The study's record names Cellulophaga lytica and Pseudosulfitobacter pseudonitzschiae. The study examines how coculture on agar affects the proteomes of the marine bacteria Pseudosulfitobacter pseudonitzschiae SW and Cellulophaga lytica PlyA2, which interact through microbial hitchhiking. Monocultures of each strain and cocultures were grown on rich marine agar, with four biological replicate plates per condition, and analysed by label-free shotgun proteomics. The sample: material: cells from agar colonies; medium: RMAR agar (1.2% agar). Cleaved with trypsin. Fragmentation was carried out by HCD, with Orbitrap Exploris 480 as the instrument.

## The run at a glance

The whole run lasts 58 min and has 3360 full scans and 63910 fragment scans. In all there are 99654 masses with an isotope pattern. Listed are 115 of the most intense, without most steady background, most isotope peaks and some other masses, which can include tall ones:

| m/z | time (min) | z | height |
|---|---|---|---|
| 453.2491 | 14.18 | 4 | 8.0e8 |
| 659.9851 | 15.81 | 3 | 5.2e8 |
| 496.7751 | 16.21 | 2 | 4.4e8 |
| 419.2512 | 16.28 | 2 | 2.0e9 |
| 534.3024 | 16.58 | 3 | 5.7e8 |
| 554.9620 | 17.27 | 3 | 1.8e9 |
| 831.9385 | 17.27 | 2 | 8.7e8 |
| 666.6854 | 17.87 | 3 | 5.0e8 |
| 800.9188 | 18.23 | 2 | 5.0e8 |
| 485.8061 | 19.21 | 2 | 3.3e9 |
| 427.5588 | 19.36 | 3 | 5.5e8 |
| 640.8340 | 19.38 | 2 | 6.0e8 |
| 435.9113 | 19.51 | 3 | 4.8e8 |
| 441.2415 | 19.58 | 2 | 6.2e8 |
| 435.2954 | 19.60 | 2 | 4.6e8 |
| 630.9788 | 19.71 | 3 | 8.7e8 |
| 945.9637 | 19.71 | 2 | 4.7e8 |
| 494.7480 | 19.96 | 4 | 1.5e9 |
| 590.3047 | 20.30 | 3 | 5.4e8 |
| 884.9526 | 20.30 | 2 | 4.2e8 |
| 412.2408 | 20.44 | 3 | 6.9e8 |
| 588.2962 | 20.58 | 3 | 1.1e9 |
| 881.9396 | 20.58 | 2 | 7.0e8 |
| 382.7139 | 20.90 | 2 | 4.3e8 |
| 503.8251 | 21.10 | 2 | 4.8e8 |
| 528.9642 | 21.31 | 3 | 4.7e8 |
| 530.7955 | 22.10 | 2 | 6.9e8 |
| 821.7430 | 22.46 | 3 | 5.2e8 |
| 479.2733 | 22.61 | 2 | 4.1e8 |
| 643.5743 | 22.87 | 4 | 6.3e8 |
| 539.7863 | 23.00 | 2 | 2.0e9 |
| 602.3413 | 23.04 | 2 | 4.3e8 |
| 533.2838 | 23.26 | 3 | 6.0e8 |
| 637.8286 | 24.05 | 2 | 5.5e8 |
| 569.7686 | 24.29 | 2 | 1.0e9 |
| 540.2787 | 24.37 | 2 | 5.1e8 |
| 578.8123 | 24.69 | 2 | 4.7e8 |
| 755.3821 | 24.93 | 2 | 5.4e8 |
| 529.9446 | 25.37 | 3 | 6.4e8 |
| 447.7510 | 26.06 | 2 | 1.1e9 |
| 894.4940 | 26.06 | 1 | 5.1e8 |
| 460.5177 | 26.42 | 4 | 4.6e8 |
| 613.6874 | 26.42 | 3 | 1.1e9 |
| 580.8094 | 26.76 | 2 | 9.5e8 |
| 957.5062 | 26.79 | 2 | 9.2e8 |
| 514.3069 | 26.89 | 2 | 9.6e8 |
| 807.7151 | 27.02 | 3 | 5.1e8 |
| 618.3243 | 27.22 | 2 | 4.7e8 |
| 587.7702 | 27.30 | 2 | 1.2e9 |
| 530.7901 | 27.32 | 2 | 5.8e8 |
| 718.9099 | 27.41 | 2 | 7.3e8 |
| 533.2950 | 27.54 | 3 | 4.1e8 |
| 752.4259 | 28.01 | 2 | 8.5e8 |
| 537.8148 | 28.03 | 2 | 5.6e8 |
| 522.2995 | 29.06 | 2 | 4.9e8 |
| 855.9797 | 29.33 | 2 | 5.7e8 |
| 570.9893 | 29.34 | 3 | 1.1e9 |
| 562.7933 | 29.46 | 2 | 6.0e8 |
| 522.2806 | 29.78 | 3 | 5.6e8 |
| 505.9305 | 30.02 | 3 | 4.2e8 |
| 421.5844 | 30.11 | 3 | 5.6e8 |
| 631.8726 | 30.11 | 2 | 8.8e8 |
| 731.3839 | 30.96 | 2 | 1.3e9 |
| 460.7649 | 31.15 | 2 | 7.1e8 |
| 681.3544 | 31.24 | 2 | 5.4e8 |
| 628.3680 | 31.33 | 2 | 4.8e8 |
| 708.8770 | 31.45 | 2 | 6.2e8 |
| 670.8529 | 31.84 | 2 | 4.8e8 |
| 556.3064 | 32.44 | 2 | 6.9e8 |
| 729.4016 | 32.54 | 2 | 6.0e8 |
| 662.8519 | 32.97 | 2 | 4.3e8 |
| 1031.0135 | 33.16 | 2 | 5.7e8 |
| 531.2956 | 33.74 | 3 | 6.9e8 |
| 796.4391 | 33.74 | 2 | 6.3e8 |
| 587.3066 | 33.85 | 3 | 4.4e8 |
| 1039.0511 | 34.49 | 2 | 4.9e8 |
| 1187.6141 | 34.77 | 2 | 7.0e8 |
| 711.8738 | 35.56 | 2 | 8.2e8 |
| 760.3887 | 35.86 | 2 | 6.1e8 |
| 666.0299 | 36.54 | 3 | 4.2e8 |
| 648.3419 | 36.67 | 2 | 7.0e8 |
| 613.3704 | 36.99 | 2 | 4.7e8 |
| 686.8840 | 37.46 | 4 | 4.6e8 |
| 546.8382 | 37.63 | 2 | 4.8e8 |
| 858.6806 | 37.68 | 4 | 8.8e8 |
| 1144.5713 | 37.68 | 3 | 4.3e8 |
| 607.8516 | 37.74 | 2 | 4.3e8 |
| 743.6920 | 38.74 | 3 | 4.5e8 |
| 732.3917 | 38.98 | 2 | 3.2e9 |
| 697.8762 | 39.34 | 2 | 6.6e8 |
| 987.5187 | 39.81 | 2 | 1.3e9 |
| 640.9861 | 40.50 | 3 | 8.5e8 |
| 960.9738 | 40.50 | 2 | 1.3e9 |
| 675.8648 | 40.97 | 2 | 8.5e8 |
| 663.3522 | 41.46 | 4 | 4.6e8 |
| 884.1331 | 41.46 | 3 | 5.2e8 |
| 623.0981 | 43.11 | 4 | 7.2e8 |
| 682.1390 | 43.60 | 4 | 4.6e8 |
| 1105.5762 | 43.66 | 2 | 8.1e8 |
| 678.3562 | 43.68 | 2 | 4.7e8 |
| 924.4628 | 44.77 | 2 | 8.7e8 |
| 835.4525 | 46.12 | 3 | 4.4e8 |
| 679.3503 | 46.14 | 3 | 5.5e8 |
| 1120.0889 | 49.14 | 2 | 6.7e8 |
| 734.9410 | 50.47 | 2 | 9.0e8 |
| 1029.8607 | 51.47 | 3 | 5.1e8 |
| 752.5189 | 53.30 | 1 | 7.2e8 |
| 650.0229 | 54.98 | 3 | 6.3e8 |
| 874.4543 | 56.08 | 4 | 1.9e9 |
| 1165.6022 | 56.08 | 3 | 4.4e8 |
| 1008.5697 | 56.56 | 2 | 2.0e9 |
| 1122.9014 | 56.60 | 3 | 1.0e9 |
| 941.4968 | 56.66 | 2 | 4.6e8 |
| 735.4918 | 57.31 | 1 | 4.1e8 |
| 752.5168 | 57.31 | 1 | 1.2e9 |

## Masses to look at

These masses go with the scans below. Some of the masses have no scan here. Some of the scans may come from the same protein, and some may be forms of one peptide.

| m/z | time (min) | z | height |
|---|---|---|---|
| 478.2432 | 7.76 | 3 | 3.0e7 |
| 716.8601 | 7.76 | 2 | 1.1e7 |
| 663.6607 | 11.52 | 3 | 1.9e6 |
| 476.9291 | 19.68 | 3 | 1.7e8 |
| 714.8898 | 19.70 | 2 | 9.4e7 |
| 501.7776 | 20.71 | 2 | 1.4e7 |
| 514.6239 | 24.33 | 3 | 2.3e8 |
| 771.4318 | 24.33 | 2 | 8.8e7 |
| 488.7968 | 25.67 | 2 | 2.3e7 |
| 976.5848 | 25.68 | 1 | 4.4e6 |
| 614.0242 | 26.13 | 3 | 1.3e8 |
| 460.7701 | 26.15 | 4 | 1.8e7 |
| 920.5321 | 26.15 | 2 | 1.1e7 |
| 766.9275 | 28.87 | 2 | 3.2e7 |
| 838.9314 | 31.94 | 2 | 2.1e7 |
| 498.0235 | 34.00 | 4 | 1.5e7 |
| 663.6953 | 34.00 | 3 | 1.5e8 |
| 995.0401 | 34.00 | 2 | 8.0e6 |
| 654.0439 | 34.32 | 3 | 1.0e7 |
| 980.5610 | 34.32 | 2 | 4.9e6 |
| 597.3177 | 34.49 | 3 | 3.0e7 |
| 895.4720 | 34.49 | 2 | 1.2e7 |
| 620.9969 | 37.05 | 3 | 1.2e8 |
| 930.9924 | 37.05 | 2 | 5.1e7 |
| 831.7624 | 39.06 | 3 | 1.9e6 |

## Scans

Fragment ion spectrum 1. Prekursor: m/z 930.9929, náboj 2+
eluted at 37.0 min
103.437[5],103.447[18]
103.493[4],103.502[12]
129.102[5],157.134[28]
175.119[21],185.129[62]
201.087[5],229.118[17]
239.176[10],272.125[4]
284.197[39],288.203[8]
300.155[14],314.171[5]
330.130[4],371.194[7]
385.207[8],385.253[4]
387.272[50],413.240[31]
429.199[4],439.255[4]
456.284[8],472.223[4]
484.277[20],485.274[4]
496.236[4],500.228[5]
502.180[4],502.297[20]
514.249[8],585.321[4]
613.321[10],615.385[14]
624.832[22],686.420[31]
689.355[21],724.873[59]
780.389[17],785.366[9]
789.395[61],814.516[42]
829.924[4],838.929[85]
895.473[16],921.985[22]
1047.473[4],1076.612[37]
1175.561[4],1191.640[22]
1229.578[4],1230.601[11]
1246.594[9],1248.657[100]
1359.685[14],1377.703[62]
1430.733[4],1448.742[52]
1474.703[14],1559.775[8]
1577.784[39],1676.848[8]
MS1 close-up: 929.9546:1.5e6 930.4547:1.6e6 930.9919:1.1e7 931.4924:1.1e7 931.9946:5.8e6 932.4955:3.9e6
Rank 1: ALVEAEGDFDKAIDVLR
Match confidence: 0.99
Protein: Elongation factor Ts (tsf, F0RC27)
Assigned peaks: y1 (175.12), y2 (288.20), y3 (387.27), y4 (502.30), y5 (615.39), y6 (686.42), y7 (814.52), y9 (1076.61), y10 (1191.64), y11 (1248.66), y11²⁺ (624.83), y12 (1377.70), y12²⁺ (689.36), y13 (1448.74), y13²⁺ (724.87), y14 (1577.78), y14²⁺ (789.40), y15 (1676.85), y15²⁺ (838.93), y16²⁺ (895.47), b2 (185.13), b3 (284.20), b4 (413.24), b5 (484.28), b6 (613.32), b8 (785.37), b10 (1047.47), b11 (1175.56), b12 (1246.59), b13 (1359.69), b14 (1474.70), y4-NH3 (485.27), y13-H2O (1430.73), y14-H2O (1559.78), y14-H2O²⁺ (780.39), y15-H2O²⁺ (829.92), b12-NH3 (1229.58), a2 (157.13), a5 (456.28), a6 (585.32), precursor-H2O²⁺ (921.99), internal EA (201.09), internal VE (229.12), internal VEA (300.16), internal EAE (330.13), internal VEAE (429.20)

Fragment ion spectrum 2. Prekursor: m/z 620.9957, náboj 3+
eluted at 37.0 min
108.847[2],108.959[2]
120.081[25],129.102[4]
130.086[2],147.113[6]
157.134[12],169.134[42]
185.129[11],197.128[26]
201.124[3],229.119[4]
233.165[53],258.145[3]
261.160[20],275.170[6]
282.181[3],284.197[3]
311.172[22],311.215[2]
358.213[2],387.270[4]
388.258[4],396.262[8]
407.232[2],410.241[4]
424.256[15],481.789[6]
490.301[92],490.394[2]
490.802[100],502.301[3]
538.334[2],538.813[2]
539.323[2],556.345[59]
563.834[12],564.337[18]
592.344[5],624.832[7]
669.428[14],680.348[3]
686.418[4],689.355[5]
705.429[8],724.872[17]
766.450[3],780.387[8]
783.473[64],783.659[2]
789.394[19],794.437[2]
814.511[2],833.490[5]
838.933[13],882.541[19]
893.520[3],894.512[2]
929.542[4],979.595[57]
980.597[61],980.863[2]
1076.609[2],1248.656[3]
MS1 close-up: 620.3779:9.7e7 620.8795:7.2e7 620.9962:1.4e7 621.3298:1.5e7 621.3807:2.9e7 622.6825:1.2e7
Same neutral mass as scan 1, at another charge and at about the same time. The peaks in common include that scan's y7, y9, y11, y11²⁺, y12²⁺, y13²⁺, y14²⁺ and y15²⁺.
Rank 1: ALVEAEGDFDKAIDVLR
Match confidence: 0.99
Protein: Elongation factor Ts (tsf, F0RC27)
Assigned peaks: y3 (387.27), y4 (502.30), y6 (686.42), y7 (814.51), y8 (929.54), y9 (1076.61), y9²⁺ (538.81), y11 (1248.66), y11²⁺ (624.83), y12²⁺ (689.36), y13²⁺ (724.87), y14²⁺ (789.39), y15²⁺ (838.93), b2 (185.13), b3 (284.20), b13²⁺ (680.35), y14-H2O²⁺ (780.39), a2 (157.13), imm F (120.08)
Probably co-isolated: IFPVNLPALQK (2+, m/z 620.38): y1 (147.11), b2 (261.16), y2 (275.17), b3 (358.21), y3 (388.26), y5 (556.35), y6 (669.43), y7 (783.47), y8 (882.54), y9 (979.60)

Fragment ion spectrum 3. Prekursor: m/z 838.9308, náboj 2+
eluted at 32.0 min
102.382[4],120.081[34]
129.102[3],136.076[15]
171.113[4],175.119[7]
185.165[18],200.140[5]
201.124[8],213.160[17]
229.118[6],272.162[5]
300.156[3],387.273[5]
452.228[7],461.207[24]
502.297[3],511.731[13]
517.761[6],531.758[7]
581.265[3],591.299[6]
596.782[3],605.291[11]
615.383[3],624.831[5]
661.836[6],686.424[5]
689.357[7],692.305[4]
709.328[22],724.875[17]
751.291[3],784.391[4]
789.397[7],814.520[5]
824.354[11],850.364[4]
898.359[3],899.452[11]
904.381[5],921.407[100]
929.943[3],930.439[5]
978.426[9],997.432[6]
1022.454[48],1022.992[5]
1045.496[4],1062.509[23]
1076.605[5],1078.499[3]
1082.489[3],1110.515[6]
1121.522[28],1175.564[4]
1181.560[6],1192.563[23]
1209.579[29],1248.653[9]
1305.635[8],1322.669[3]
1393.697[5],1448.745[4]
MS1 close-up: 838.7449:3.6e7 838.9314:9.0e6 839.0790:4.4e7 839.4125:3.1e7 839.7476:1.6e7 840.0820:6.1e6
Relative to scan 2, the neutral mass is about 184.12 Da lighter. Recurring here: that scan's y6, y7, y9, y11, y11²⁺, y12²⁺, y13²⁺ and y14²⁺.
Rank 1: VEAEGDFDKAIDVLR
Match confidence: 0.99
Protein: Elongation factor Ts (tsf, F0RC27)
Assigned peaks: y1 (175.12), y3 (387.27), y4 (502.30), y5 (615.38), y6 (686.42), y7 (814.52), y9 (1076.61), y11 (1248.65), y11²⁺ (624.83), y12²⁺ (689.36), y13 (1448.75), y13²⁺ (724.88), y14²⁺ (789.40), b2 (229.12), b3 (300.16), b11 (1175.56), a2 (201.12), a3 (272.16), imm F (120.08)

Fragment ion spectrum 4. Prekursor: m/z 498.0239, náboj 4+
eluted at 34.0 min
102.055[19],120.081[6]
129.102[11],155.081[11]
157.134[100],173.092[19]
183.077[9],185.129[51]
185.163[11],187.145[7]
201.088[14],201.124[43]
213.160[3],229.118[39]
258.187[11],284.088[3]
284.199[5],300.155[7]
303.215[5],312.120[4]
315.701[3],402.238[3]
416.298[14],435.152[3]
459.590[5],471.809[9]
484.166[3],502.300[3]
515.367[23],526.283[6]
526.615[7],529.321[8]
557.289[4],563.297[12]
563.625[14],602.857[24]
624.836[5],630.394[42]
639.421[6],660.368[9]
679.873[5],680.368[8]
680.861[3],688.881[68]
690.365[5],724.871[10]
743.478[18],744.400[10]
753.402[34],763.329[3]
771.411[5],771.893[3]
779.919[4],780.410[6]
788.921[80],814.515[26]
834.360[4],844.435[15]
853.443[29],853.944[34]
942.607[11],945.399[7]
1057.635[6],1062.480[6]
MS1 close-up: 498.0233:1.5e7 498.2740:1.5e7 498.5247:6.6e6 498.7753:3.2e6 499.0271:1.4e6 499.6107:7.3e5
Against scan 1, the neutral mass is about 128.10 Da heavier. Shared peaks include scan 1's b2 and b3. Moved by the same mass: scan 1's y1 to 303.22 (y2 here), y2 to 416.30 (y3 here), y3 to 515.37 (y4 here), y4 to 630.39 (y5 here), y5 to 743.48 (y6 here).
Rank 1: ALVEAEGDFDKAIDVLRK
Match confidence: 0.99
Protein: Elongation factor Ts (tsf, F0RC27)
Assigned peaks: y2 (303.22), y3 (416.30), y4 (515.37), y4²⁺ (258.19), y5 (630.39), y5²⁺ (315.70), y6 (743.48), y7 (814.52), y8 (942.61), y8²⁺ (471.81), y9 (1057.64), y9²⁺ (529.32), y10²⁺ (602.86), y10³⁺ (402.24), y11²⁺ (660.37), y12²⁺ (688.88), y12³⁺ (459.59), y13²⁺ (753.40), y14²⁺ (788.92), y14³⁺ (526.28), y15²⁺ (853.44), b2 (185.13), b3 (284.20), y1-H2O (129.10), y12-H2O²⁺ (679.87), y12-NH3²⁺ (680.37), y13-H2O²⁺ (744.40), y14-H2O²⁺ (779.92), y14-NH3²⁺ (780.41), y15-H2O²⁺ (844.44), a2 (157.13), internal EA-CO (173.09), internal EA-H2O (183.08), internal LV-CO (185.16), internal EA (201.09), internal VE-CO (201.12), internal LV (213.16), internal VE (229.12), internal VEA (300.16), internal GDFD (435.15), imm E (102.06), imm F (120.08), y14³⁺+i (526.62), y15²⁺+i (853.94)

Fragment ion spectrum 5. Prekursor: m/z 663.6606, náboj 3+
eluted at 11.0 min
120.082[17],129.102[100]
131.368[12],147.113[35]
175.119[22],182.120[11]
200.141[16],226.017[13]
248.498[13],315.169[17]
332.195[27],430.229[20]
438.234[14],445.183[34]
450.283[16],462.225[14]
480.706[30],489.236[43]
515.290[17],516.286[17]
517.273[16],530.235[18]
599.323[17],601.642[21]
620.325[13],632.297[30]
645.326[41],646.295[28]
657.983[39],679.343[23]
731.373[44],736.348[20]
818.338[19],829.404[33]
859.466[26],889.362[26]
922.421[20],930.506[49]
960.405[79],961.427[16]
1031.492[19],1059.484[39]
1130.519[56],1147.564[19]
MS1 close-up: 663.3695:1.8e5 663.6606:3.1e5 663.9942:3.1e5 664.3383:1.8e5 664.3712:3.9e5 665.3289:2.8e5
Rank 1: ADRDSSEGAAVAKVNADANK
Match confidence: 0.99
Protein: Elongation factor Ts (tsf, F0RC27)
Assigned peaks: y1 (147.11), y3 (332.20), y6 (632.30), y7 (731.37), y8 (859.47), y8²⁺ (430.23), y9 (930.51), y10²⁺ (515.29), y18³⁺ (601.64), b8 (818.34), b9 (889.36), b9²⁺ (445.18), b10 (960.41), b10²⁺ (480.71), b11 (1059.48), b11²⁺ (530.24), b12 (1130.52), b14²⁺ (679.34), b15²⁺ (736.35), b17²⁺ (829.40), y1-H2O (129.10), y3-NH3 (315.17), precursor-NH3³⁺ (657.98), internal AK (200.14)

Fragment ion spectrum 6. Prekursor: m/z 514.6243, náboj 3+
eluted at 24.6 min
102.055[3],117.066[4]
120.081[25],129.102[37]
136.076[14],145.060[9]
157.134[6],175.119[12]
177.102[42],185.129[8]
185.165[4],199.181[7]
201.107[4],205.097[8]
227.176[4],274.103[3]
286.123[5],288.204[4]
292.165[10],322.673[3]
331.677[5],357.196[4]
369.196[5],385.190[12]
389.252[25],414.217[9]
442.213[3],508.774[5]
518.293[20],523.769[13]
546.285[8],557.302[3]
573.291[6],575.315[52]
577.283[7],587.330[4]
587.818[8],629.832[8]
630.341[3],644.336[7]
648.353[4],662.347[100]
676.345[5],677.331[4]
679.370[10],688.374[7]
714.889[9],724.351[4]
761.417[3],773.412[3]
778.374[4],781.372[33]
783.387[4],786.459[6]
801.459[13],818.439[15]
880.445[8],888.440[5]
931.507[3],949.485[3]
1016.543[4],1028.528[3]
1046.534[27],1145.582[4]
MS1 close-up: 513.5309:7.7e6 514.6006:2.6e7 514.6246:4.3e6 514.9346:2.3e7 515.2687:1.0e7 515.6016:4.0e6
Rank 1: IAVIEKDNIELER
Match confidence: 0.90
Protein: Elongation factor Ts (tsf, F0RC27)
Assigned peaks: y1 (175.12), y4 (546.29), y6 (773.41), y7 (888.44), y8 (1016.54), y8²⁺ (508.77), y9 (1145.58), y9²⁺ (573.29), y10²⁺ (629.83), y11²⁺ (679.37), y12²⁺ (714.89), b2 (185.13), a2 (157.13), imm E (102.06)
Probably co-isolated: GFYKPMGVSGETLR (3+, m/z 514.60): b2 (205.10), y2 (288.20), y3 (389.25), y4 (518.29), y5 (575.32), y6 (662.35), b6 (724.35), y7 (761.42), b7 (781.37), y8 (818.44), y10 (1046.53)

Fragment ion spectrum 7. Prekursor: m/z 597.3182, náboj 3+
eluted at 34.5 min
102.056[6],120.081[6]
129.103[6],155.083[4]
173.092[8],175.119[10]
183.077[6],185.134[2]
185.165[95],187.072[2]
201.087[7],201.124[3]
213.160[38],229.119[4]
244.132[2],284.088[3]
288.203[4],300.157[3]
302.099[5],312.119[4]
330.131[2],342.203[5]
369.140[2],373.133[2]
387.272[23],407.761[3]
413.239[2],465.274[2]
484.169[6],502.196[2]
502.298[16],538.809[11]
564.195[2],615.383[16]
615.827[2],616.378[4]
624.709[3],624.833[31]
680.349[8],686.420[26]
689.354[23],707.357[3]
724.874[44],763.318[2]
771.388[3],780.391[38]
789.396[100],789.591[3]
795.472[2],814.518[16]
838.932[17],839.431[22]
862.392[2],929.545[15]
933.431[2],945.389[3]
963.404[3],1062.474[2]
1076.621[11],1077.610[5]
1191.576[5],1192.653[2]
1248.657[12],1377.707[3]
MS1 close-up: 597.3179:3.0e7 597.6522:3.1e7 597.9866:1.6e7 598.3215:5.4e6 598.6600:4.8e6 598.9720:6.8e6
Compared with scan 2, this peptide measures about 71.03 Da lighter. Shared peaks include scan 2's y8, y9²⁺, y11, y11²⁺, y12²⁺, y13²⁺, y14²⁺ and y15²⁺. Moved by the same mass: that scan's b3 to 213.16 (b2 here).
Rank 1: LVEAEGDFDKAIDVLR
Match confidence: 0.99
Protein: Elongation factor Ts (tsf, F0RC27)
Assigned peaks: y1 (175.12), y2 (288.20), y3 (387.27), y4 (502.30), y5 (615.38), y6 (686.42), y7 (814.52), y7²⁺ (407.76), y8 (929.55), y8²⁺ (465.27), y9²⁺ (538.81), y11 (1248.66), y11²⁺ (624.83), y12 (1377.71), y12²⁺ (689.35), y13²⁺ (724.87), y14²⁺ (789.40), y15²⁺ (838.93), b2 (213.16), b3 (342.20), b4 (413.24), y11-H2O²⁺ (615.83), y12-H2O²⁺ (680.35), y14-H2O²⁺ (780.39), a2 (185.17), internal EA-CO (173.09), internal EA-H2O (183.08), internal EG (187.07), internal EA (201.09), internal VE-CO (201.12), internal VE (229.12), internal DK (244.13), internal EGD-H2O (284.09), internal VEA (300.16), internal EGD (302.10), internal EAE-H2O (312.12), internal EAE (330.13), internal AEGD (373.13), imm E (102.06), imm F (120.08), y15²⁺+i (839.43)

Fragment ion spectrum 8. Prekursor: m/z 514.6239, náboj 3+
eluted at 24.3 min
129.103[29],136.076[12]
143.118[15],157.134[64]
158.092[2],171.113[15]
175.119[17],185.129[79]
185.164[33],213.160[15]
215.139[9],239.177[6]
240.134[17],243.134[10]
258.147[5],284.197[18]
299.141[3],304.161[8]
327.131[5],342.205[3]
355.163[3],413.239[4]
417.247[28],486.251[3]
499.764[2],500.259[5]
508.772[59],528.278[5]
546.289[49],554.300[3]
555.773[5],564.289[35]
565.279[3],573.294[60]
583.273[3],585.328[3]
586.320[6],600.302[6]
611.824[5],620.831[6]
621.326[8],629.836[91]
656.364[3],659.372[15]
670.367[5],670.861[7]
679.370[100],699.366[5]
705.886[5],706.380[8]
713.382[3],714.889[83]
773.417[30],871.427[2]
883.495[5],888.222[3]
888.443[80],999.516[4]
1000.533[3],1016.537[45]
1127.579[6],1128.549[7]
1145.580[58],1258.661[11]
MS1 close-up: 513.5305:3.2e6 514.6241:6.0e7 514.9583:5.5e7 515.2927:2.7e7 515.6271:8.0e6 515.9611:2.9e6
Same precursor as scan 6 and at about the same time. Recurring here: scan 6's y7, y8, y8²⁺, y9, y9²⁺, y10²⁺, y11²⁺ and y12²⁺.
Rank 1: IAVIEKDNIELER
Match confidence: 0.99
Protein: Elongation factor Ts (tsf, F0RC27)
Assigned peaks: y1 (175.12), y2 (304.16), y3 (417.25), y4 (546.29), y5 (659.37), y6 (773.42), y7 (888.44), y8 (1016.54), y8²⁺ (508.77), y9 (1145.58), y9²⁺ (573.29), y10 (1258.66), y10²⁺ (629.84), y11²⁺ (679.37), y12²⁺ (714.89), b2 (185.13), b3 (284.20), b8 (883.50), y1-NH3 (158.09), y4-H2O (528.28), y8-NH3 (999.52), y8-H2O²⁺ (499.76), y8-NH3²⁺ (500.26), y9-H2O (1127.58), y9-NH3 (1128.55), y9-H2O²⁺ (564.29), y10-H2O²⁺ (620.83), y10-NH3²⁺ (621.33), y11-H2O²⁺ (670.37), y11-NH3²⁺ (670.86), y12-H2O²⁺ (705.89), y12-NH3²⁺ (706.38), a2 (157.13), internal AV-CO (143.12), internal AV (171.11), internal VI-CO (185.16), internal VI (213.16), internal IE-CO (215.14), internal EK-H2O (240.13), internal IE (243.13), internal EK (258.15), internal VIE (342.21), internal AVIE (413.24)

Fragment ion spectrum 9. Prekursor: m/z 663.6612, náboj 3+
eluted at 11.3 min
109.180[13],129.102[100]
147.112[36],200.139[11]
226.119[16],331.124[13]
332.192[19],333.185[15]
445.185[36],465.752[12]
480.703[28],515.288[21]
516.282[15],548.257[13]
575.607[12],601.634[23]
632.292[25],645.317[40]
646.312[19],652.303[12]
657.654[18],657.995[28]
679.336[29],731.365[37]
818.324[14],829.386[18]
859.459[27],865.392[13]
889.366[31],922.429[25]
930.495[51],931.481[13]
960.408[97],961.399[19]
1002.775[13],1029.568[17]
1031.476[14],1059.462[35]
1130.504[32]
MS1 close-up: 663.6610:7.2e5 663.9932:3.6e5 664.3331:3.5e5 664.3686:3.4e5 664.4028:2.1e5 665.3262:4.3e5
The same precursor as scan 5 and at about the same time. The peaks in common include scan 5's y1, y3, y6, y7, y8, y9, y10²⁺ and y18³⁺.
Rank 1: ADRDSSEGAAVAKVNADANK
Match confidence: 0.90
Protein: Elongation factor Ts (tsf, F0RC27)
Assigned peaks: y1 (147.11), y3 (332.19), y6 (632.29), y7 (731.37), y8 (859.46), y9 (930.50), y9²⁺ (465.75), y10 (1029.57), y10²⁺ (515.29), y18³⁺ (601.63), b8 (818.32), b9 (889.37), b9²⁺ (445.19), b10 (960.41), b10²⁺ (480.70), b11 (1059.46), b12 (1130.50), b14²⁺ (679.34), b17²⁺ (829.39), y1-H2O (129.10), a11 (1031.48), precursor-H2O³⁺ (657.65), internal AK (200.14)

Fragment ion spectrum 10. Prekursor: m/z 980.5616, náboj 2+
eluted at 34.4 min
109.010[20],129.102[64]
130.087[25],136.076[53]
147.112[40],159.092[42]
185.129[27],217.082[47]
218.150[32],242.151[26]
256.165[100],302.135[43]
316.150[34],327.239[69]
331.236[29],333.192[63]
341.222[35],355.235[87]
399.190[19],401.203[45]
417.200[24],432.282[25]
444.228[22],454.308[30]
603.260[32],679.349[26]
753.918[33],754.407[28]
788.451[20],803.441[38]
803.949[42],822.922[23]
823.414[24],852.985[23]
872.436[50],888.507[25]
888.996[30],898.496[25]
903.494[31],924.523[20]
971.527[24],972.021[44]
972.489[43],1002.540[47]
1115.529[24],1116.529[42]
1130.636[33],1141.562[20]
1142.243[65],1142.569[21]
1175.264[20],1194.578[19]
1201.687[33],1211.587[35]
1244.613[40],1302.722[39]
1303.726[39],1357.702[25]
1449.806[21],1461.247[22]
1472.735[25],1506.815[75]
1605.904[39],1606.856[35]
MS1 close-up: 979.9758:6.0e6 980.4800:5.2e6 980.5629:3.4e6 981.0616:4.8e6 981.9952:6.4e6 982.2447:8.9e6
Rank 1: IAAVVGFTAKVDNIETLAK
Match confidence: 0.99
Protein: Elongation factor Ts (tsf, F0RC27)
Assigned peaks: y1 (147.11), y2 (218.15), y3 (331.24), y4 (432.28), y7 (788.45), y8 (903.49), y9 (1002.54), y10 (1130.64), y11 (1201.69), y12 (1302.72), y13 (1449.81), y14 (1506.82), y14²⁺ (753.92), y15 (1605.90), y15²⁺ (803.44), y16²⁺ (852.99), y17²⁺ (888.51), b2 (185.13), b3 (256.17), b4 (355.24), b5 (454.31), y1-H2O (129.10), y1-NH3 (130.09), b18-H2O²⁺ (898.50), a4 (327.24), internal AAV (242.15), internal AAVV (341.22), y15²⁺+i (803.95), y12+i (1303.73)

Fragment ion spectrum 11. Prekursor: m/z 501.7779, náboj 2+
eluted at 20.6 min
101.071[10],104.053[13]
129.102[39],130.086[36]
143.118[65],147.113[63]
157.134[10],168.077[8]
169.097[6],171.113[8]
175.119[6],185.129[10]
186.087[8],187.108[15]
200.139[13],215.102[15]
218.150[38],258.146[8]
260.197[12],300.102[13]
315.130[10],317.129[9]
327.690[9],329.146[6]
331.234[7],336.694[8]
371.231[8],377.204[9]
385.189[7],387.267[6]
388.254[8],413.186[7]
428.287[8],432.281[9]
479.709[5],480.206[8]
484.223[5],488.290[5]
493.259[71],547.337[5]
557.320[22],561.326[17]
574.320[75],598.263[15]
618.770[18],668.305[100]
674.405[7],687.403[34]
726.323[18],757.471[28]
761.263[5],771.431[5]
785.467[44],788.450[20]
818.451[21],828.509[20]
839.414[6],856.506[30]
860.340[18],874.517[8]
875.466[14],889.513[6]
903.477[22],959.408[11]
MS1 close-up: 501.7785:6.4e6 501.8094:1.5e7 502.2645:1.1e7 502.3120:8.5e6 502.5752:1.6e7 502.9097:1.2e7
Against scan 10, the neutral mass is about 957.57 Da lighter. Recurring here: scan 10's y1, y2, y3, y4, y7 and y8.
Rank 1: VDNIETLAK
Match confidence: 0.99
Protein: Elongation factor Ts (tsf, F0RC27)
Assigned peaks: y1 (147.11), y2 (218.15), y3 (331.23), y4 (432.28), y5 (561.33), y6 (674.41), y7 (788.45), y8 (903.48), b2 (215.10), b3 (329.15), y1-H2O (129.10), y1-NH3 (130.09), y2-H2O (200.14), y7-NH3 (771.43), b8-NH3 (839.41), a2 (187.11), precursor-NH3²⁺ (493.26)
Probably co-isolated: QGMLADQIK (2+, m/z 502.27): b2 (186.09), y2 (260.20), b3 (317.13), y3 (388.25), y5 (574.32), y6 (687.40), y8 (875.47)

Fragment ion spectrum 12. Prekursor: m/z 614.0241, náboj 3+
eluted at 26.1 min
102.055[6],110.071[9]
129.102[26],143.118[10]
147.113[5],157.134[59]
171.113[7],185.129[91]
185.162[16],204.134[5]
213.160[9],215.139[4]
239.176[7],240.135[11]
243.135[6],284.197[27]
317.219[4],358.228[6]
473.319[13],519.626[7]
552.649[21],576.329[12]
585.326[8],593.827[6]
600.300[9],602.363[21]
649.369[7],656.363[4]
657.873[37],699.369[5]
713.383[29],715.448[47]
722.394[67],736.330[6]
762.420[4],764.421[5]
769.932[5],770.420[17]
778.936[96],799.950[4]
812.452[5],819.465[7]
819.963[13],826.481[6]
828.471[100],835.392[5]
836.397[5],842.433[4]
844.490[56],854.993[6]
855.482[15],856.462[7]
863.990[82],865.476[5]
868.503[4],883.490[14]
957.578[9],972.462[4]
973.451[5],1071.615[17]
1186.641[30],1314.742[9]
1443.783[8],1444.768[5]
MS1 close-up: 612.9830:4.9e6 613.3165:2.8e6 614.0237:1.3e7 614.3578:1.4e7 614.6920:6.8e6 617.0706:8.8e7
Against scan 6, this peptide measures about 298.20 Da heavier. Shared peaks include that scan's b2. Moved by the same mass: scan 6's y1 to 473.32 (y4 here), y4 to 844.49 (y7 here), y6 to 1071.62 (y9 here), y7 to 1186.64 (y10 here), y8 to 1314.74 (y11 here).
Rank 1: IAVIEKDNIELERLGK
Match confidence: 0.99
Protein: Elongation factor Ts (tsf, F0RC27)
Assigned peaks: y1 (147.11), y2 (204.13), y3 (317.22), y4 (473.32), y5 (602.36), y6 (715.45), y6²⁺ (358.23), y7 (844.49), y8 (957.58), y9 (1071.62), y10 (1186.64), y10²⁺ (593.83), y11 (1314.74), y11²⁺ (657.87), y12 (1443.78), y12²⁺ (722.39), y13²⁺ (778.94), y13³⁺ (519.63), y14²⁺ (828.47), y14³⁺ (552.65), y15²⁺ (863.99), y15³⁺ (576.33), b2 (185.13), b3 (284.20), b8 (883.49), b13²⁺ (762.42), y1-H2O (129.10), y7-H2O (826.48), y12-H2O²⁺ (713.38), y13-H2O²⁺ (769.93), y13-NH3²⁺ (770.42), y14-H2O²⁺ (819.47), y14-NH3²⁺ (819.96), y15-NH3²⁺ (855.48), b8-H2O (865.48), a2 (157.13), internal AV-CO (143.12), internal AV (171.11), internal VI (213.16), internal IE-CO (215.14), internal IE (243.14), imm E (102.06)

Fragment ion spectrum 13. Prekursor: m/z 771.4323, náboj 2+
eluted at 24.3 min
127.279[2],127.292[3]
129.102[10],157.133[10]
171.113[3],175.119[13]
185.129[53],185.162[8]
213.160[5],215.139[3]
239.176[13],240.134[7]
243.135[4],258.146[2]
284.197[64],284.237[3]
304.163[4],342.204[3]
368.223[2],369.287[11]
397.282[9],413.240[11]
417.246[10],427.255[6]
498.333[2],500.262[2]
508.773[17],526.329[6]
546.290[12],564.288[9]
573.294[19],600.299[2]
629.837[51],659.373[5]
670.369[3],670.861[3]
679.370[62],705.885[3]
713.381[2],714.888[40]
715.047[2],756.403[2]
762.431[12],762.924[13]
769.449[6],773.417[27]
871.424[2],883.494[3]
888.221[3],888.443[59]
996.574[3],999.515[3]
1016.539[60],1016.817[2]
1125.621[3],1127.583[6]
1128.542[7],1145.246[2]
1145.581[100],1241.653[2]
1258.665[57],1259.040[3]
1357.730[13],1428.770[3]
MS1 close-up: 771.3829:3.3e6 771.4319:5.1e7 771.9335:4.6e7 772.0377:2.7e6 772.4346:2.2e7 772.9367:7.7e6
The same neutral mass as scan 8, in a different charge state and at about the same time. The peaks in common include scan 8's y8, y8²⁺, y9, y9²⁺, y10, y10²⁺, y11²⁺ and y12²⁺.
Rank 1: IAVIEKDNIELER
Match confidence: 0.99
Protein: Elongation factor Ts (tsf, F0RC27)
Assigned peaks: y1 (175.12), y2 (304.16), y3 (417.25), y4 (546.29), y5 (659.37), y6 (773.42), y7 (888.44), y8 (1016.54), y8²⁺ (508.77), y9 (1145.58), y9²⁺ (573.29), y10 (1258.67), y10²⁺ (629.84), y11 (1357.73), y11²⁺ (679.37), y12 (1428.77), y12²⁺ (714.89), b2 (185.13), b3 (284.20), b4 (397.28), b5 (526.33), b7 (769.45), b8 (883.49), b9 (996.57), b10 (1125.62), y7-NH3 (871.42), y8-NH3 (999.52), y8-NH3²⁺ (500.26), y9-H2O²⁺ (564.29), y11-H2O²⁺ (670.37), y11-NH3²⁺ (670.86), y12-H2O²⁺ (705.89), a2 (157.13), a4 (369.29), a5 (498.33), precursor-H2O²⁺ (762.43), precursor-NH3²⁺ (762.92), internal AV (171.11), internal VI (213.16), internal IE-CO (215.14), internal EK-H2O (240.13), internal IE (243.14), internal EK (258.15), internal VIE (342.20), internal AVIE (413.24)

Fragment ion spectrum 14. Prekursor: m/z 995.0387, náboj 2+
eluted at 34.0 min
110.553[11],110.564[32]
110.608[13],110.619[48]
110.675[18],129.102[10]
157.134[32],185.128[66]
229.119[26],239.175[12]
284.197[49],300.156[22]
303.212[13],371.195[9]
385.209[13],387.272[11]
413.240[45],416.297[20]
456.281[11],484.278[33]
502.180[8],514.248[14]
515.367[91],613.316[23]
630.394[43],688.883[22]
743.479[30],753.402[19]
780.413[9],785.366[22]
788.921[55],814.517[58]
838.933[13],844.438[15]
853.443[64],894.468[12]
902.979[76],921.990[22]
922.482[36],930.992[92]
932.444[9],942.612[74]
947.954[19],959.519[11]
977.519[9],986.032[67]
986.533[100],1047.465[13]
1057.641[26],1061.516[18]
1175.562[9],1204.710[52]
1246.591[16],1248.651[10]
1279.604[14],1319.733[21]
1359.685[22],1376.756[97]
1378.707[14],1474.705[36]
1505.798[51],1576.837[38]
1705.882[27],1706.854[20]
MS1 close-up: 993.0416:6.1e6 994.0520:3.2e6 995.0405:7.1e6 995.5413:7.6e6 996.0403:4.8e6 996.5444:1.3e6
Same neutral mass as scan 4, at another charge and at about the same time. The peaks in common include that scan's y6, y7, y8, y9, y12²⁺, y13²⁺, y14²⁺ and y15²⁺.
Rank 1: ALVEAEGDFDKAIDVLRK
Match confidence: 0.99
Protein: Elongation factor Ts (tsf, F0RC27)
Assigned peaks: y2 (303.21), y3 (416.30), y4 (515.37), y5 (630.39), y6 (743.48), y7 (814.52), y8 (942.61), y9 (1057.64), y10 (1204.71), y11 (1319.73), y12 (1376.76), y12²⁺ (688.88), y13 (1505.80), y13²⁺ (753.40), y14 (1576.84), y14²⁺ (788.92), y15 (1705.88), y15²⁺ (853.44), y16²⁺ (902.98), y17²⁺ (959.52), b2 (185.13), b3 (284.20), b4 (413.24), b5 (484.28), b6 (613.32), b8 (785.37), b9 (932.44), b10 (1047.47), b11 (1175.56), b12 (1246.59), b13 (1359.69), b14 (1474.71), b17²⁺ (921.99), y1-H2O (129.10), y14-NH3²⁺ (780.41), y15-H2O²⁺ (844.44), y16-NH3²⁺ (894.47), a2 (157.13), a5 (456.28), precursor-H2O²⁺ (986.03), precursor-NH3²⁺ (986.53), internal VE (229.12), internal VEA (300.16)

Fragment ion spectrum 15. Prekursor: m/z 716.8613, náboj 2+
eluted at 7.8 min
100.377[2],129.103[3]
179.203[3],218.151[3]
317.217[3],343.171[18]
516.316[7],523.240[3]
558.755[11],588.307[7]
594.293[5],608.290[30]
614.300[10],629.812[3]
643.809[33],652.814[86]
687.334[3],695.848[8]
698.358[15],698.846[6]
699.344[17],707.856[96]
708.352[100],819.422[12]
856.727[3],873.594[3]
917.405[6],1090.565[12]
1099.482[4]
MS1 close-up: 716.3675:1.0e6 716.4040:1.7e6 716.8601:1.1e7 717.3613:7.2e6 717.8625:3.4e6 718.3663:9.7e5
Rank 1: RADRDSSEGAAVAK
Match confidence: 0.99
Protein: Elongation factor Ts (tsf, F0RC27)
Assigned peaks: y2 (218.15), y3 (317.22), y6 (516.32), y9 (819.42), y11 (1090.57), b3 (343.17), b5 (614.30), b8 (917.41), b10²⁺ (523.24), b11²⁺ (558.76), b12²⁺ (608.29), b13²⁺ (643.81), y1-H2O (129.10), y12-H2O²⁺ (594.29), y13-H2O²⁺ (629.81), b11-NH3 (1099.48), precursor-H2O²⁺ (707.86), precursor-NH3²⁺ (708.35)

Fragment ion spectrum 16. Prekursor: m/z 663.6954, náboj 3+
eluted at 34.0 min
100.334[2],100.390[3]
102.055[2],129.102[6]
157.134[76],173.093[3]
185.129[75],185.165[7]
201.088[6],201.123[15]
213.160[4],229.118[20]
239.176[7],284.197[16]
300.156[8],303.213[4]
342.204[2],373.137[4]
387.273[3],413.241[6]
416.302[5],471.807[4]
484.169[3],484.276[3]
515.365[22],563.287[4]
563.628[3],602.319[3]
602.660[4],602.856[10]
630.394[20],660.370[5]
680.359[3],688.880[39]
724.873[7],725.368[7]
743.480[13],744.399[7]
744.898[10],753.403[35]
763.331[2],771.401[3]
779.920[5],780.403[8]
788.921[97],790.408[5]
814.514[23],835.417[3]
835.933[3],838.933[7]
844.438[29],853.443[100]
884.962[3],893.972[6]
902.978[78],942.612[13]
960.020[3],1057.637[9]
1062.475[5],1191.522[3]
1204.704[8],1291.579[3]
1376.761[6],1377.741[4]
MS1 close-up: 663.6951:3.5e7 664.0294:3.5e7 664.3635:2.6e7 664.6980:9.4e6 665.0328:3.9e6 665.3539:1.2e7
The same neutral mass as scan 14, at another charge and at about the same time. The peaks in common include scan 14's y9, y10, y12, y12²⁺, y13²⁺, y14²⁺, y15²⁺ and y16²⁺.
Rank 1: ALVEAEGDFDKAIDVLRK
Match confidence: 0.99
Protein: Elongation factor Ts (tsf, F0RC27)
Assigned peaks: y2 (303.21), y3 (416.30), y4 (515.37), y5 (630.39), y6 (743.48), y7 (814.51), y8 (942.61), y8²⁺ (471.81), y9 (1057.64), y10 (1204.70), y10²⁺ (602.86), y11²⁺ (660.37), y12 (1376.76), y12²⁺ (688.88), y13²⁺ (753.40), y14²⁺ (788.92), y15²⁺ (853.44), y16²⁺ (902.98), y16³⁺ (602.32), b2 (185.13), b3 (284.20), b4 (413.24), b5 (484.28), y1-H2O (129.10), y13-H2O²⁺ (744.40), y14-H2O²⁺ (779.92), y14-NH3²⁺ (780.40), y15-H2O²⁺ (844.44), y16-H2O²⁺ (893.97), b16-NH3²⁺ (835.42), a2 (157.13), internal EA-CO (173.09), internal LV-CO (185.17), internal EA (201.09), internal VE-CO (201.12), internal LV (213.16), internal VE (229.12), internal VEA (300.16), internal LVE (342.20), internal AEGD (373.14), imm E (102.06), y13-H2O²⁺+i (744.90)

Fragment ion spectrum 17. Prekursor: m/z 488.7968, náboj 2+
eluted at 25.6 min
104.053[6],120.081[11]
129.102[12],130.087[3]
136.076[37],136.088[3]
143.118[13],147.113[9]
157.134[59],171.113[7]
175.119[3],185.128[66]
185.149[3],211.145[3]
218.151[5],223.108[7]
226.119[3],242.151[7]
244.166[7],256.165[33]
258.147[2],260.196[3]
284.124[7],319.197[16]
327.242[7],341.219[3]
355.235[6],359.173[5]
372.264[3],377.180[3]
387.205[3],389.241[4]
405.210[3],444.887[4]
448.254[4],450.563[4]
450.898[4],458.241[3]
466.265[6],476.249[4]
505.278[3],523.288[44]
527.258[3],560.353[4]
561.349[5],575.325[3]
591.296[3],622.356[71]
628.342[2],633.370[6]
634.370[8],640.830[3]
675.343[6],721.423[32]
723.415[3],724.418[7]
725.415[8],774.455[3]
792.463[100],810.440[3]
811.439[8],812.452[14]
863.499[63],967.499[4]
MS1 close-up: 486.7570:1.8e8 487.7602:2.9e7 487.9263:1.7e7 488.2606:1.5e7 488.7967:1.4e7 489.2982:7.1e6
Relative to scan 10, this peptide measures about 983.53 Da lighter. Recurring here: that scan's b2, b3, b4, y1 and y2. Shifted by that mass: scan 10's y12 to 319.20 (y3 here), y13 to 466.27 (y4 here), y14 to 523.29 (y5 here).
Rank 1: IAAVVGFTAK
Match confidence: 0.99
Protein: Elongation factor Ts (tsf, F0RC27)
Assigned peaks: y1 (147.11), y2 (218.15), y3 (319.20), y4 (466.27), y5 (523.29), y6 (622.36), y7 (721.42), y8 (792.46), y9 (863.50), b2 (185.13), b3 (256.17), b4 (355.24), y1-H2O (129.10), y1-NH3 (130.09), y4-H2O (448.25), y5-H2O (505.28), y8-H2O (774.46), a2 (157.13), a4 (327.24), internal AV-CO (143.12), internal AV (171.11), internal AAV (242.15), internal AAVV (341.22), internal GFTA (377.18), imm F (120.08)

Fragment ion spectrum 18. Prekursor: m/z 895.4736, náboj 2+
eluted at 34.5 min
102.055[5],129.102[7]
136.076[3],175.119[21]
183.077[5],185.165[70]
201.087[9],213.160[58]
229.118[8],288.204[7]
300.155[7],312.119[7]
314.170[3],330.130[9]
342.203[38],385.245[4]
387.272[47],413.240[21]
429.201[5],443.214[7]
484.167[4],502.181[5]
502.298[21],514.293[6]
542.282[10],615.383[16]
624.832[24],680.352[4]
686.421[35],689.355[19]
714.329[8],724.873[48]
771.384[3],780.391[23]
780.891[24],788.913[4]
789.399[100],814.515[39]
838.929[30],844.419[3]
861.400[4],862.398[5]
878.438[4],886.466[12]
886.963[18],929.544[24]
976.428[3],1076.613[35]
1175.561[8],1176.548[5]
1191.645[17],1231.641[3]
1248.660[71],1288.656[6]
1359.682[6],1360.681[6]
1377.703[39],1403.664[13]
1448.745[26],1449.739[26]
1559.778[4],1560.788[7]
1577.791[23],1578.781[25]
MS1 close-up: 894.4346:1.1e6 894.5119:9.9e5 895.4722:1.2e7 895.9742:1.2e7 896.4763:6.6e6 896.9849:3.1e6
The same neutral mass as scan 7, at another charge and at about the same time. The peaks in common include that scan's y8, y11, y11²⁺, y12, y12²⁺, y13²⁺, y14²⁺ and y15²⁺.
Rank 1: LVEAEGDFDKAIDVLR
Match confidence: 0.99
Protein: Elongation factor Ts (tsf, F0RC27)
Assigned peaks: y1 (175.12), y2 (288.20), y3 (387.27), y4 (502.30), y5 (615.38), y6 (686.42), y7 (814.52), y8 (929.54), y9 (1076.61), y10 (1191.65), y11 (1248.66), y11²⁺ (624.83), y12 (1377.70), y12²⁺ (689.36), y13 (1448.75), y13²⁺ (724.87), y14 (1577.79), y14²⁺ (789.40), y15²⁺ (838.93), b2 (213.16), b3 (342.20), b4 (413.24), b5 (542.28), b7 (714.33), b8 (861.40), b9 (976.43), b11 (1175.56), b13 (1403.66), y11-NH3 (1231.64), y12-H2O (1359.68), y12-NH3 (1360.68), y12-H2O²⁺ (680.35), y14-H2O (1559.78), y14-H2O²⁺ (780.39), a2 (185.17), a4 (385.25), precursor-H2O²⁺ (886.47), precursor-NH3²⁺ (886.96), internal EA-H2O (183.08), internal EA (201.09), internal VE (229.12), internal VEA (300.16), internal EAE-H2O (312.12), internal EAE (330.13), internal VEAE (429.20), imm E (102.06), y14-H2O²⁺+i (780.89), y13+i (1449.74), y14-H2O+i (1560.79)

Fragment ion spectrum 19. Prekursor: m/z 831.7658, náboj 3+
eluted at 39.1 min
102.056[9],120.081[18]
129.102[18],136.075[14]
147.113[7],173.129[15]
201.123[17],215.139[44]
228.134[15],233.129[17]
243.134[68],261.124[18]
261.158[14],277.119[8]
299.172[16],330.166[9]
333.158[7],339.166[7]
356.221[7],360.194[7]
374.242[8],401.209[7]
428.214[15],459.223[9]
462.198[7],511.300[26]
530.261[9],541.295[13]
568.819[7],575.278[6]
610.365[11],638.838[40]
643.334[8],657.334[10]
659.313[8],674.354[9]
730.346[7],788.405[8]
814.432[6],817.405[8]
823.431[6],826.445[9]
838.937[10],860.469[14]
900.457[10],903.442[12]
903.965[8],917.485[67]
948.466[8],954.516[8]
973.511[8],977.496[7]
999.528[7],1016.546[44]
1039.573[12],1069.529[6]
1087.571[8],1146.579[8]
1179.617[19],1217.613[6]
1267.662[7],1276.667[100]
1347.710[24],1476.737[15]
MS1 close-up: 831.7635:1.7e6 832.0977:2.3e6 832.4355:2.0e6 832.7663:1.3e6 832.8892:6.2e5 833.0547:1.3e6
Rank 1: LEINAFETVEAPYVGSYVHINK
Match confidence: 0.99
Protein: Elongation factor Ts (tsf, F0RC27)
Assigned peaks: y1 (147.11), y2 (261.16), y3 (374.24), y4 (511.30), y5 (610.37), y7 (860.47), y8 (917.49), y9 (1016.55), y10 (1179.62), y11 (1276.67), y11²⁺ (638.84), y12 (1347.71), y12²⁺ (674.35), y13 (1476.74), y14²⁺ (788.41), y15²⁺ (838.94), y16²⁺ (903.44), y19²⁺ (1069.53), b2 (243.13), b3 (356.22), b5 (541.30), b7 (817.41), b10 (1146.58), b11 (1217.61), y1-H2O (129.10), b8-H2O (900.46), b9-H2O (999.53), a2 (215.14), internal TV-CO (173.13), internal TV (201.12), internal IN (228.13), internal PY-CO (233.13), internal PY (261.12), internal FE (277.12), internal INA (299.17), internal ETV (330.17), internal NAF (333.16), internal PYV (360.19), internal EINA (428.21), internal NAFE (462.20), imm E (102.06), imm F (120.08), imm Y (136.08)

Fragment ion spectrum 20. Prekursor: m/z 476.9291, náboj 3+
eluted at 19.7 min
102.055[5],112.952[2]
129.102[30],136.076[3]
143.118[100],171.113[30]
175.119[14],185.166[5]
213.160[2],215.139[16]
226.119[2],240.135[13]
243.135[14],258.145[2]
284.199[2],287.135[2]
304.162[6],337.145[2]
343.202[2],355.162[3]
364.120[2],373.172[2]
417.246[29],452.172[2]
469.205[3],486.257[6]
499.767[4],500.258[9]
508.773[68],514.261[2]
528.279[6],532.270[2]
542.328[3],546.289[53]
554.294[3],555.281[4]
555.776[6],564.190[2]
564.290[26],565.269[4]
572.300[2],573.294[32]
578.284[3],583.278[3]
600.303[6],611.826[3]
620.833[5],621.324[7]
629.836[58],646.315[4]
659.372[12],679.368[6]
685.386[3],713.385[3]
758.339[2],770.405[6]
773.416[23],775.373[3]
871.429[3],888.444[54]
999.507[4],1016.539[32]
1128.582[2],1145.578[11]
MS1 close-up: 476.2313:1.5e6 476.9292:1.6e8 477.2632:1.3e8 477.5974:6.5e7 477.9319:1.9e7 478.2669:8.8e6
Relative to scan 8, this peptide measures about 113.08 Da lighter. The peaks in common include that scan's y6, y7, y8, y8²⁺, y9, y9²⁺, y10²⁺ and y11²⁺. Shifted by that mass: scan 8's b3 to 171.11 (b2 here), b8 to 770.41 (b7 here).
Rank 1: AVIEKDNIELER
Match confidence: 0.99
Protein: Elongation factor Ts (tsf, F0RC27)
Assigned peaks: y1 (175.12), y2 (304.16), y3 (417.25), y4 (546.29), y5 (659.37), y6 (773.42), y7 (888.44), y8 (1016.54), y8²⁺ (508.77), y9 (1145.58), y9²⁺ (573.29), y10²⁺ (629.84), y11²⁺ (679.37), b2 (171.11), b3 (284.20), b7 (770.41), y2-NH3 (287.14), y4-H2O (528.28), y8-NH3 (999.51), y8-H2O²⁺ (499.77), y8-NH3²⁺ (500.26), y9-H2O²⁺ (564.29), y10-H2O²⁺ (620.83), y10-NH3²⁺ (621.32), a2 (143.12), internal VI-CO (185.17), internal VI (213.16), internal IE-CO (215.14), internal EK-H2O (240.14), internal IE (243.14), internal EK (258.15), internal EKD-H2O (355.16), internal EKD (373.17), internal IEKD (486.26), imm E (102.06)

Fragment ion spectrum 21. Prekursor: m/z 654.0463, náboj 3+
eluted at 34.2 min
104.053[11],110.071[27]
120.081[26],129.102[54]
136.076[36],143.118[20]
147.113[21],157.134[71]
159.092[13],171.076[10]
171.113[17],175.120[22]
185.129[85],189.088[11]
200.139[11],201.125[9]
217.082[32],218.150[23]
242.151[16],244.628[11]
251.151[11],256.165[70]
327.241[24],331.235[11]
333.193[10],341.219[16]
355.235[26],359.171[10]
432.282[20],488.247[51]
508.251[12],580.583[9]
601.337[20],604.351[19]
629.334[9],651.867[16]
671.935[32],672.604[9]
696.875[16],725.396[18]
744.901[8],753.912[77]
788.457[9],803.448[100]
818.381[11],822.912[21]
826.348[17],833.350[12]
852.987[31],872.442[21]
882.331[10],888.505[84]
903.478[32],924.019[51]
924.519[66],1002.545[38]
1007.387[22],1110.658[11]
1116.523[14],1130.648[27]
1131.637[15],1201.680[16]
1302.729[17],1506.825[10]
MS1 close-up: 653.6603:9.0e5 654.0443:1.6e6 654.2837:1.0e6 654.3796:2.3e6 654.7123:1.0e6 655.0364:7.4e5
Same neutral mass as scan 10, at another charge and at about the same time. The peaks in common include scan 10's y10, y11, y12, y14, y14²⁺, y15²⁺, y16²⁺ and y17²⁺.
Rank 1: IAAVVGFTAKVDNIETLAK
Match confidence: 0.99
Protein: Elongation factor Ts (tsf, F0RC27)
Assigned peaks: y1 (147.11), y2 (218.15), y3 (331.24), y4 (432.28), y7 (788.46), y8 (903.48), y9 (1002.55), y10 (1130.65), y11 (1201.68), y11²⁺ (601.34), y12 (1302.73), y12²⁺ (651.87), y13²⁺ (725.40), y14 (1506.83), y14²⁺ (753.91), y15²⁺ (803.45), y16²⁺ (852.99), y17²⁺ (888.51), y18²⁺ (924.02), b2 (185.13), b3 (256.17), b4 (355.24), y1-H2O (129.10), y2-H2O (200.14), y2-NH3 (201.13), y14-H2O²⁺ (744.90), a2 (157.13), a4 (327.24), internal AV-CO (143.12), internal AV (171.11), internal AAV (242.15), internal AAVV (341.22), imm F (120.08), y18²⁺+i (924.52)

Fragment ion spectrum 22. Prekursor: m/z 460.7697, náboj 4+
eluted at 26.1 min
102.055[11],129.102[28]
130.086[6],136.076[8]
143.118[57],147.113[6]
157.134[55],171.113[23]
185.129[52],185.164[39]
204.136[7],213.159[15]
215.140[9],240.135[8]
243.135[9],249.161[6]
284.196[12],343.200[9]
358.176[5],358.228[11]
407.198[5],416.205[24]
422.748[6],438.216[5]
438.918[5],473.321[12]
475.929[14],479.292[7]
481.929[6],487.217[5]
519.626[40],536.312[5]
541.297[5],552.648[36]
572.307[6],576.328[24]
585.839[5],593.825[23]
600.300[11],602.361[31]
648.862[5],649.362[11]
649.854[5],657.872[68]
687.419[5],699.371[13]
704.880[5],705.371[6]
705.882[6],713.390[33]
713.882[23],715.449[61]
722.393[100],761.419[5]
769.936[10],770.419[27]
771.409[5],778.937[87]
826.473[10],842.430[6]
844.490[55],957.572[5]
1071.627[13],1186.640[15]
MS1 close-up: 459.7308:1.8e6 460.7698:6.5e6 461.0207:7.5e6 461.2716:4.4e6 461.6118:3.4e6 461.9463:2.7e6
Same neutral mass as scan 12, in a different charge state and at about the same time. Recurring here: scan 12's y10, y10²⁺, y11²⁺, y12²⁺, y13²⁺, y13³⁺, y14³⁺ and y15³⁺.
Rank 1: IAVIEKDNIELERLGK
Match confidence: 0.99
Protein: Elongation factor Ts (tsf, F0RC27)
Assigned peaks: y1 (147.11), y2 (204.14), y4 (473.32), y5 (602.36), y6 (715.45), y6²⁺ (358.23), y7 (844.49), y7²⁺ (422.75), y8 (957.57), y8²⁺ (479.29), y9 (1071.63), y9²⁺ (536.31), y10 (1186.64), y10²⁺ (593.83), y11²⁺ (657.87), y11³⁺ (438.92), y12²⁺ (722.39), y12³⁺ (481.93), y13²⁺ (778.94), y13³⁺ (519.63), y14³⁺ (552.65), y15³⁺ (576.33), b2 (185.13), b3 (284.20), y1-H2O (129.10), y1-NH3 (130.09), y7-H2O (826.47), y11-H2O²⁺ (648.86), y11-NH3²⁺ (649.36), y12-H2O²⁺ (713.39), y12-NH3²⁺ (713.88), y13-H2O²⁺ (769.94), y13-NH3²⁺ (770.42), a2 (157.13), internal AV-CO (143.12), internal AV (171.11), internal VI-CO (185.16), internal VI (213.16), internal IE-CO (215.14), internal IE (243.14), internal EKDN (487.22), imm E (102.06)

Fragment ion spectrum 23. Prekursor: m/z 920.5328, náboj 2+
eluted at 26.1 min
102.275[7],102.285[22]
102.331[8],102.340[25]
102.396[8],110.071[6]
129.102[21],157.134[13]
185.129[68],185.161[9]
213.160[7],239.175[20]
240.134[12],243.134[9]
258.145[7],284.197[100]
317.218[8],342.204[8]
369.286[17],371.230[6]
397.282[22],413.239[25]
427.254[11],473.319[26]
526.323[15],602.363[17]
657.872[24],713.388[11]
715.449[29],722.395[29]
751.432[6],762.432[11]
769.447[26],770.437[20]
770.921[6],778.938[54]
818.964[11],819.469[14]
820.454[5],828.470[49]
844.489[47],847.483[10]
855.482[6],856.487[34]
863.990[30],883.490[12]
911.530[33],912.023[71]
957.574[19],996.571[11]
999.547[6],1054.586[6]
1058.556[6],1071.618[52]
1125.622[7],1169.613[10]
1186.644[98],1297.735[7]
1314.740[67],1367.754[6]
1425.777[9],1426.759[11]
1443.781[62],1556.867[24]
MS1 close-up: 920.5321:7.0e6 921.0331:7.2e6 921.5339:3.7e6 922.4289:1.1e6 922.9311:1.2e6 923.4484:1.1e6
Same neutral mass as scan 12, in a different charge state and at about the same time. Shared peaks include that scan's y10, y11, y11²⁺, y12, y12²⁺, y13²⁺, y14²⁺ and y15²⁺.
Rank 1: IAVIEKDNIELERLGK
Match confidence: 0.99
Protein: Elongation factor Ts (tsf, F0RC27)
Assigned peaks: y3 (317.22), y4 (473.32), y5 (602.36), y6 (715.45), y7 (844.49), y8 (957.57), y9 (1071.62), y10 (1186.64), y11 (1314.74), y11²⁺ (657.87), y12 (1443.78), y12²⁺ (722.40), y13 (1556.87), y13²⁺ (778.94), y14²⁺ (828.47), y15²⁺ (863.99), b2 (185.13), b3 (284.20), b4 (397.28), b5 (526.32), b7 (769.45), b8 (883.49), b9 (996.57), b10 (1125.62), b12 (1367.75), b13²⁺ (762.43), b14²⁺ (818.96), b15²⁺ (847.48), y1-H2O (129.10), y9-NH3 (1054.59), y10-NH3 (1169.61), y12-H2O (1425.78), y12-NH3 (1426.76), y12-H2O²⁺ (713.39), y14-H2O²⁺ (819.47), y15-NH3²⁺ (855.48), b7-H2O (751.43), a2 (157.13), a4 (369.29), precursor-H2O²⁺ (911.53), precursor-NH3²⁺ (912.02), internal VI (213.16), internal EK-H2O (240.13), internal IE (243.13), internal EK (258.15), internal VIE (342.20), internal IEK (371.23), internal AVIE (413.24)

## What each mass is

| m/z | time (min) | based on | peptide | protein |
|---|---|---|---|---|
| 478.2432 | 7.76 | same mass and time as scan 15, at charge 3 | RADRDSSEGAAVAK | tsf |
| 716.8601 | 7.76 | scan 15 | RADRDSSEGAAVAK | tsf |
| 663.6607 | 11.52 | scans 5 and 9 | ADRDSSEGAAVAKVNADANK | tsf |
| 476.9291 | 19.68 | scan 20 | AVIEKDNIELER | tsf |
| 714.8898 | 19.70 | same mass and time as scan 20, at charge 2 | AVIEKDNIELER | tsf |
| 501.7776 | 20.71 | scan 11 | VDNIETLAK | tsf |
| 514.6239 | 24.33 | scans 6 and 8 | IAVIEKDNIELER | tsf |
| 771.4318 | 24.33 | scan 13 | IAVIEKDNIELER | tsf |
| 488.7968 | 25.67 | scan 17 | IAAVVGFTAK | tsf |
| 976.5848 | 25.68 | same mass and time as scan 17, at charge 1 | IAAVVGFTAK | tsf |
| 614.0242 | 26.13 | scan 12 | IAVIEKDNIELERLGK | tsf |
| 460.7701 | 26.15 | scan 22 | IAVIEKDNIELERLGK | tsf |
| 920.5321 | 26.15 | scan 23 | IAVIEKDNIELERLGK | tsf |
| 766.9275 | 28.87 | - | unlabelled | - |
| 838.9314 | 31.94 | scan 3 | VEAEGDFDKAIDVLR | tsf |
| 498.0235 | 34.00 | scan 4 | ALVEAEGDFDKAIDVLRK | tsf |
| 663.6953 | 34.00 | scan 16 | ALVEAEGDFDKAIDVLRK | tsf |
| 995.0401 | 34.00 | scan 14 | ALVEAEGDFDKAIDVLRK | tsf |
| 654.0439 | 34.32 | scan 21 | IAAVVGFTAKVDNIETLAK | tsf |
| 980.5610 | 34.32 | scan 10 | IAAVVGFTAKVDNIETLAK | tsf |
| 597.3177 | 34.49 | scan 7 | LVEAEGDFDKAIDVLR | tsf |
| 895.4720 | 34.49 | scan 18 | LVEAEGDFDKAIDVLR | tsf |
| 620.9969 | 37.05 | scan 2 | ALVEAEGDFDKAIDVLR | tsf |
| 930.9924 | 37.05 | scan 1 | ALVEAEGDFDKAIDVLR | tsf |
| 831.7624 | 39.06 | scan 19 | LEINAFETVEAPYVGSYVHINK | tsf |

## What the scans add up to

- Scans 1, 2, 3, 4, 5, 6, 7, 8, 9, 10, 11, 12, 13, 14, 15, 16, 17, 18, 19, 20, 21, 22 and 23: 13 peptides of Elongation factor Ts (tsf, F0RC27). These scans cover residues 26-43, 52-72, 136-176 and 208-223 of its 321 residues.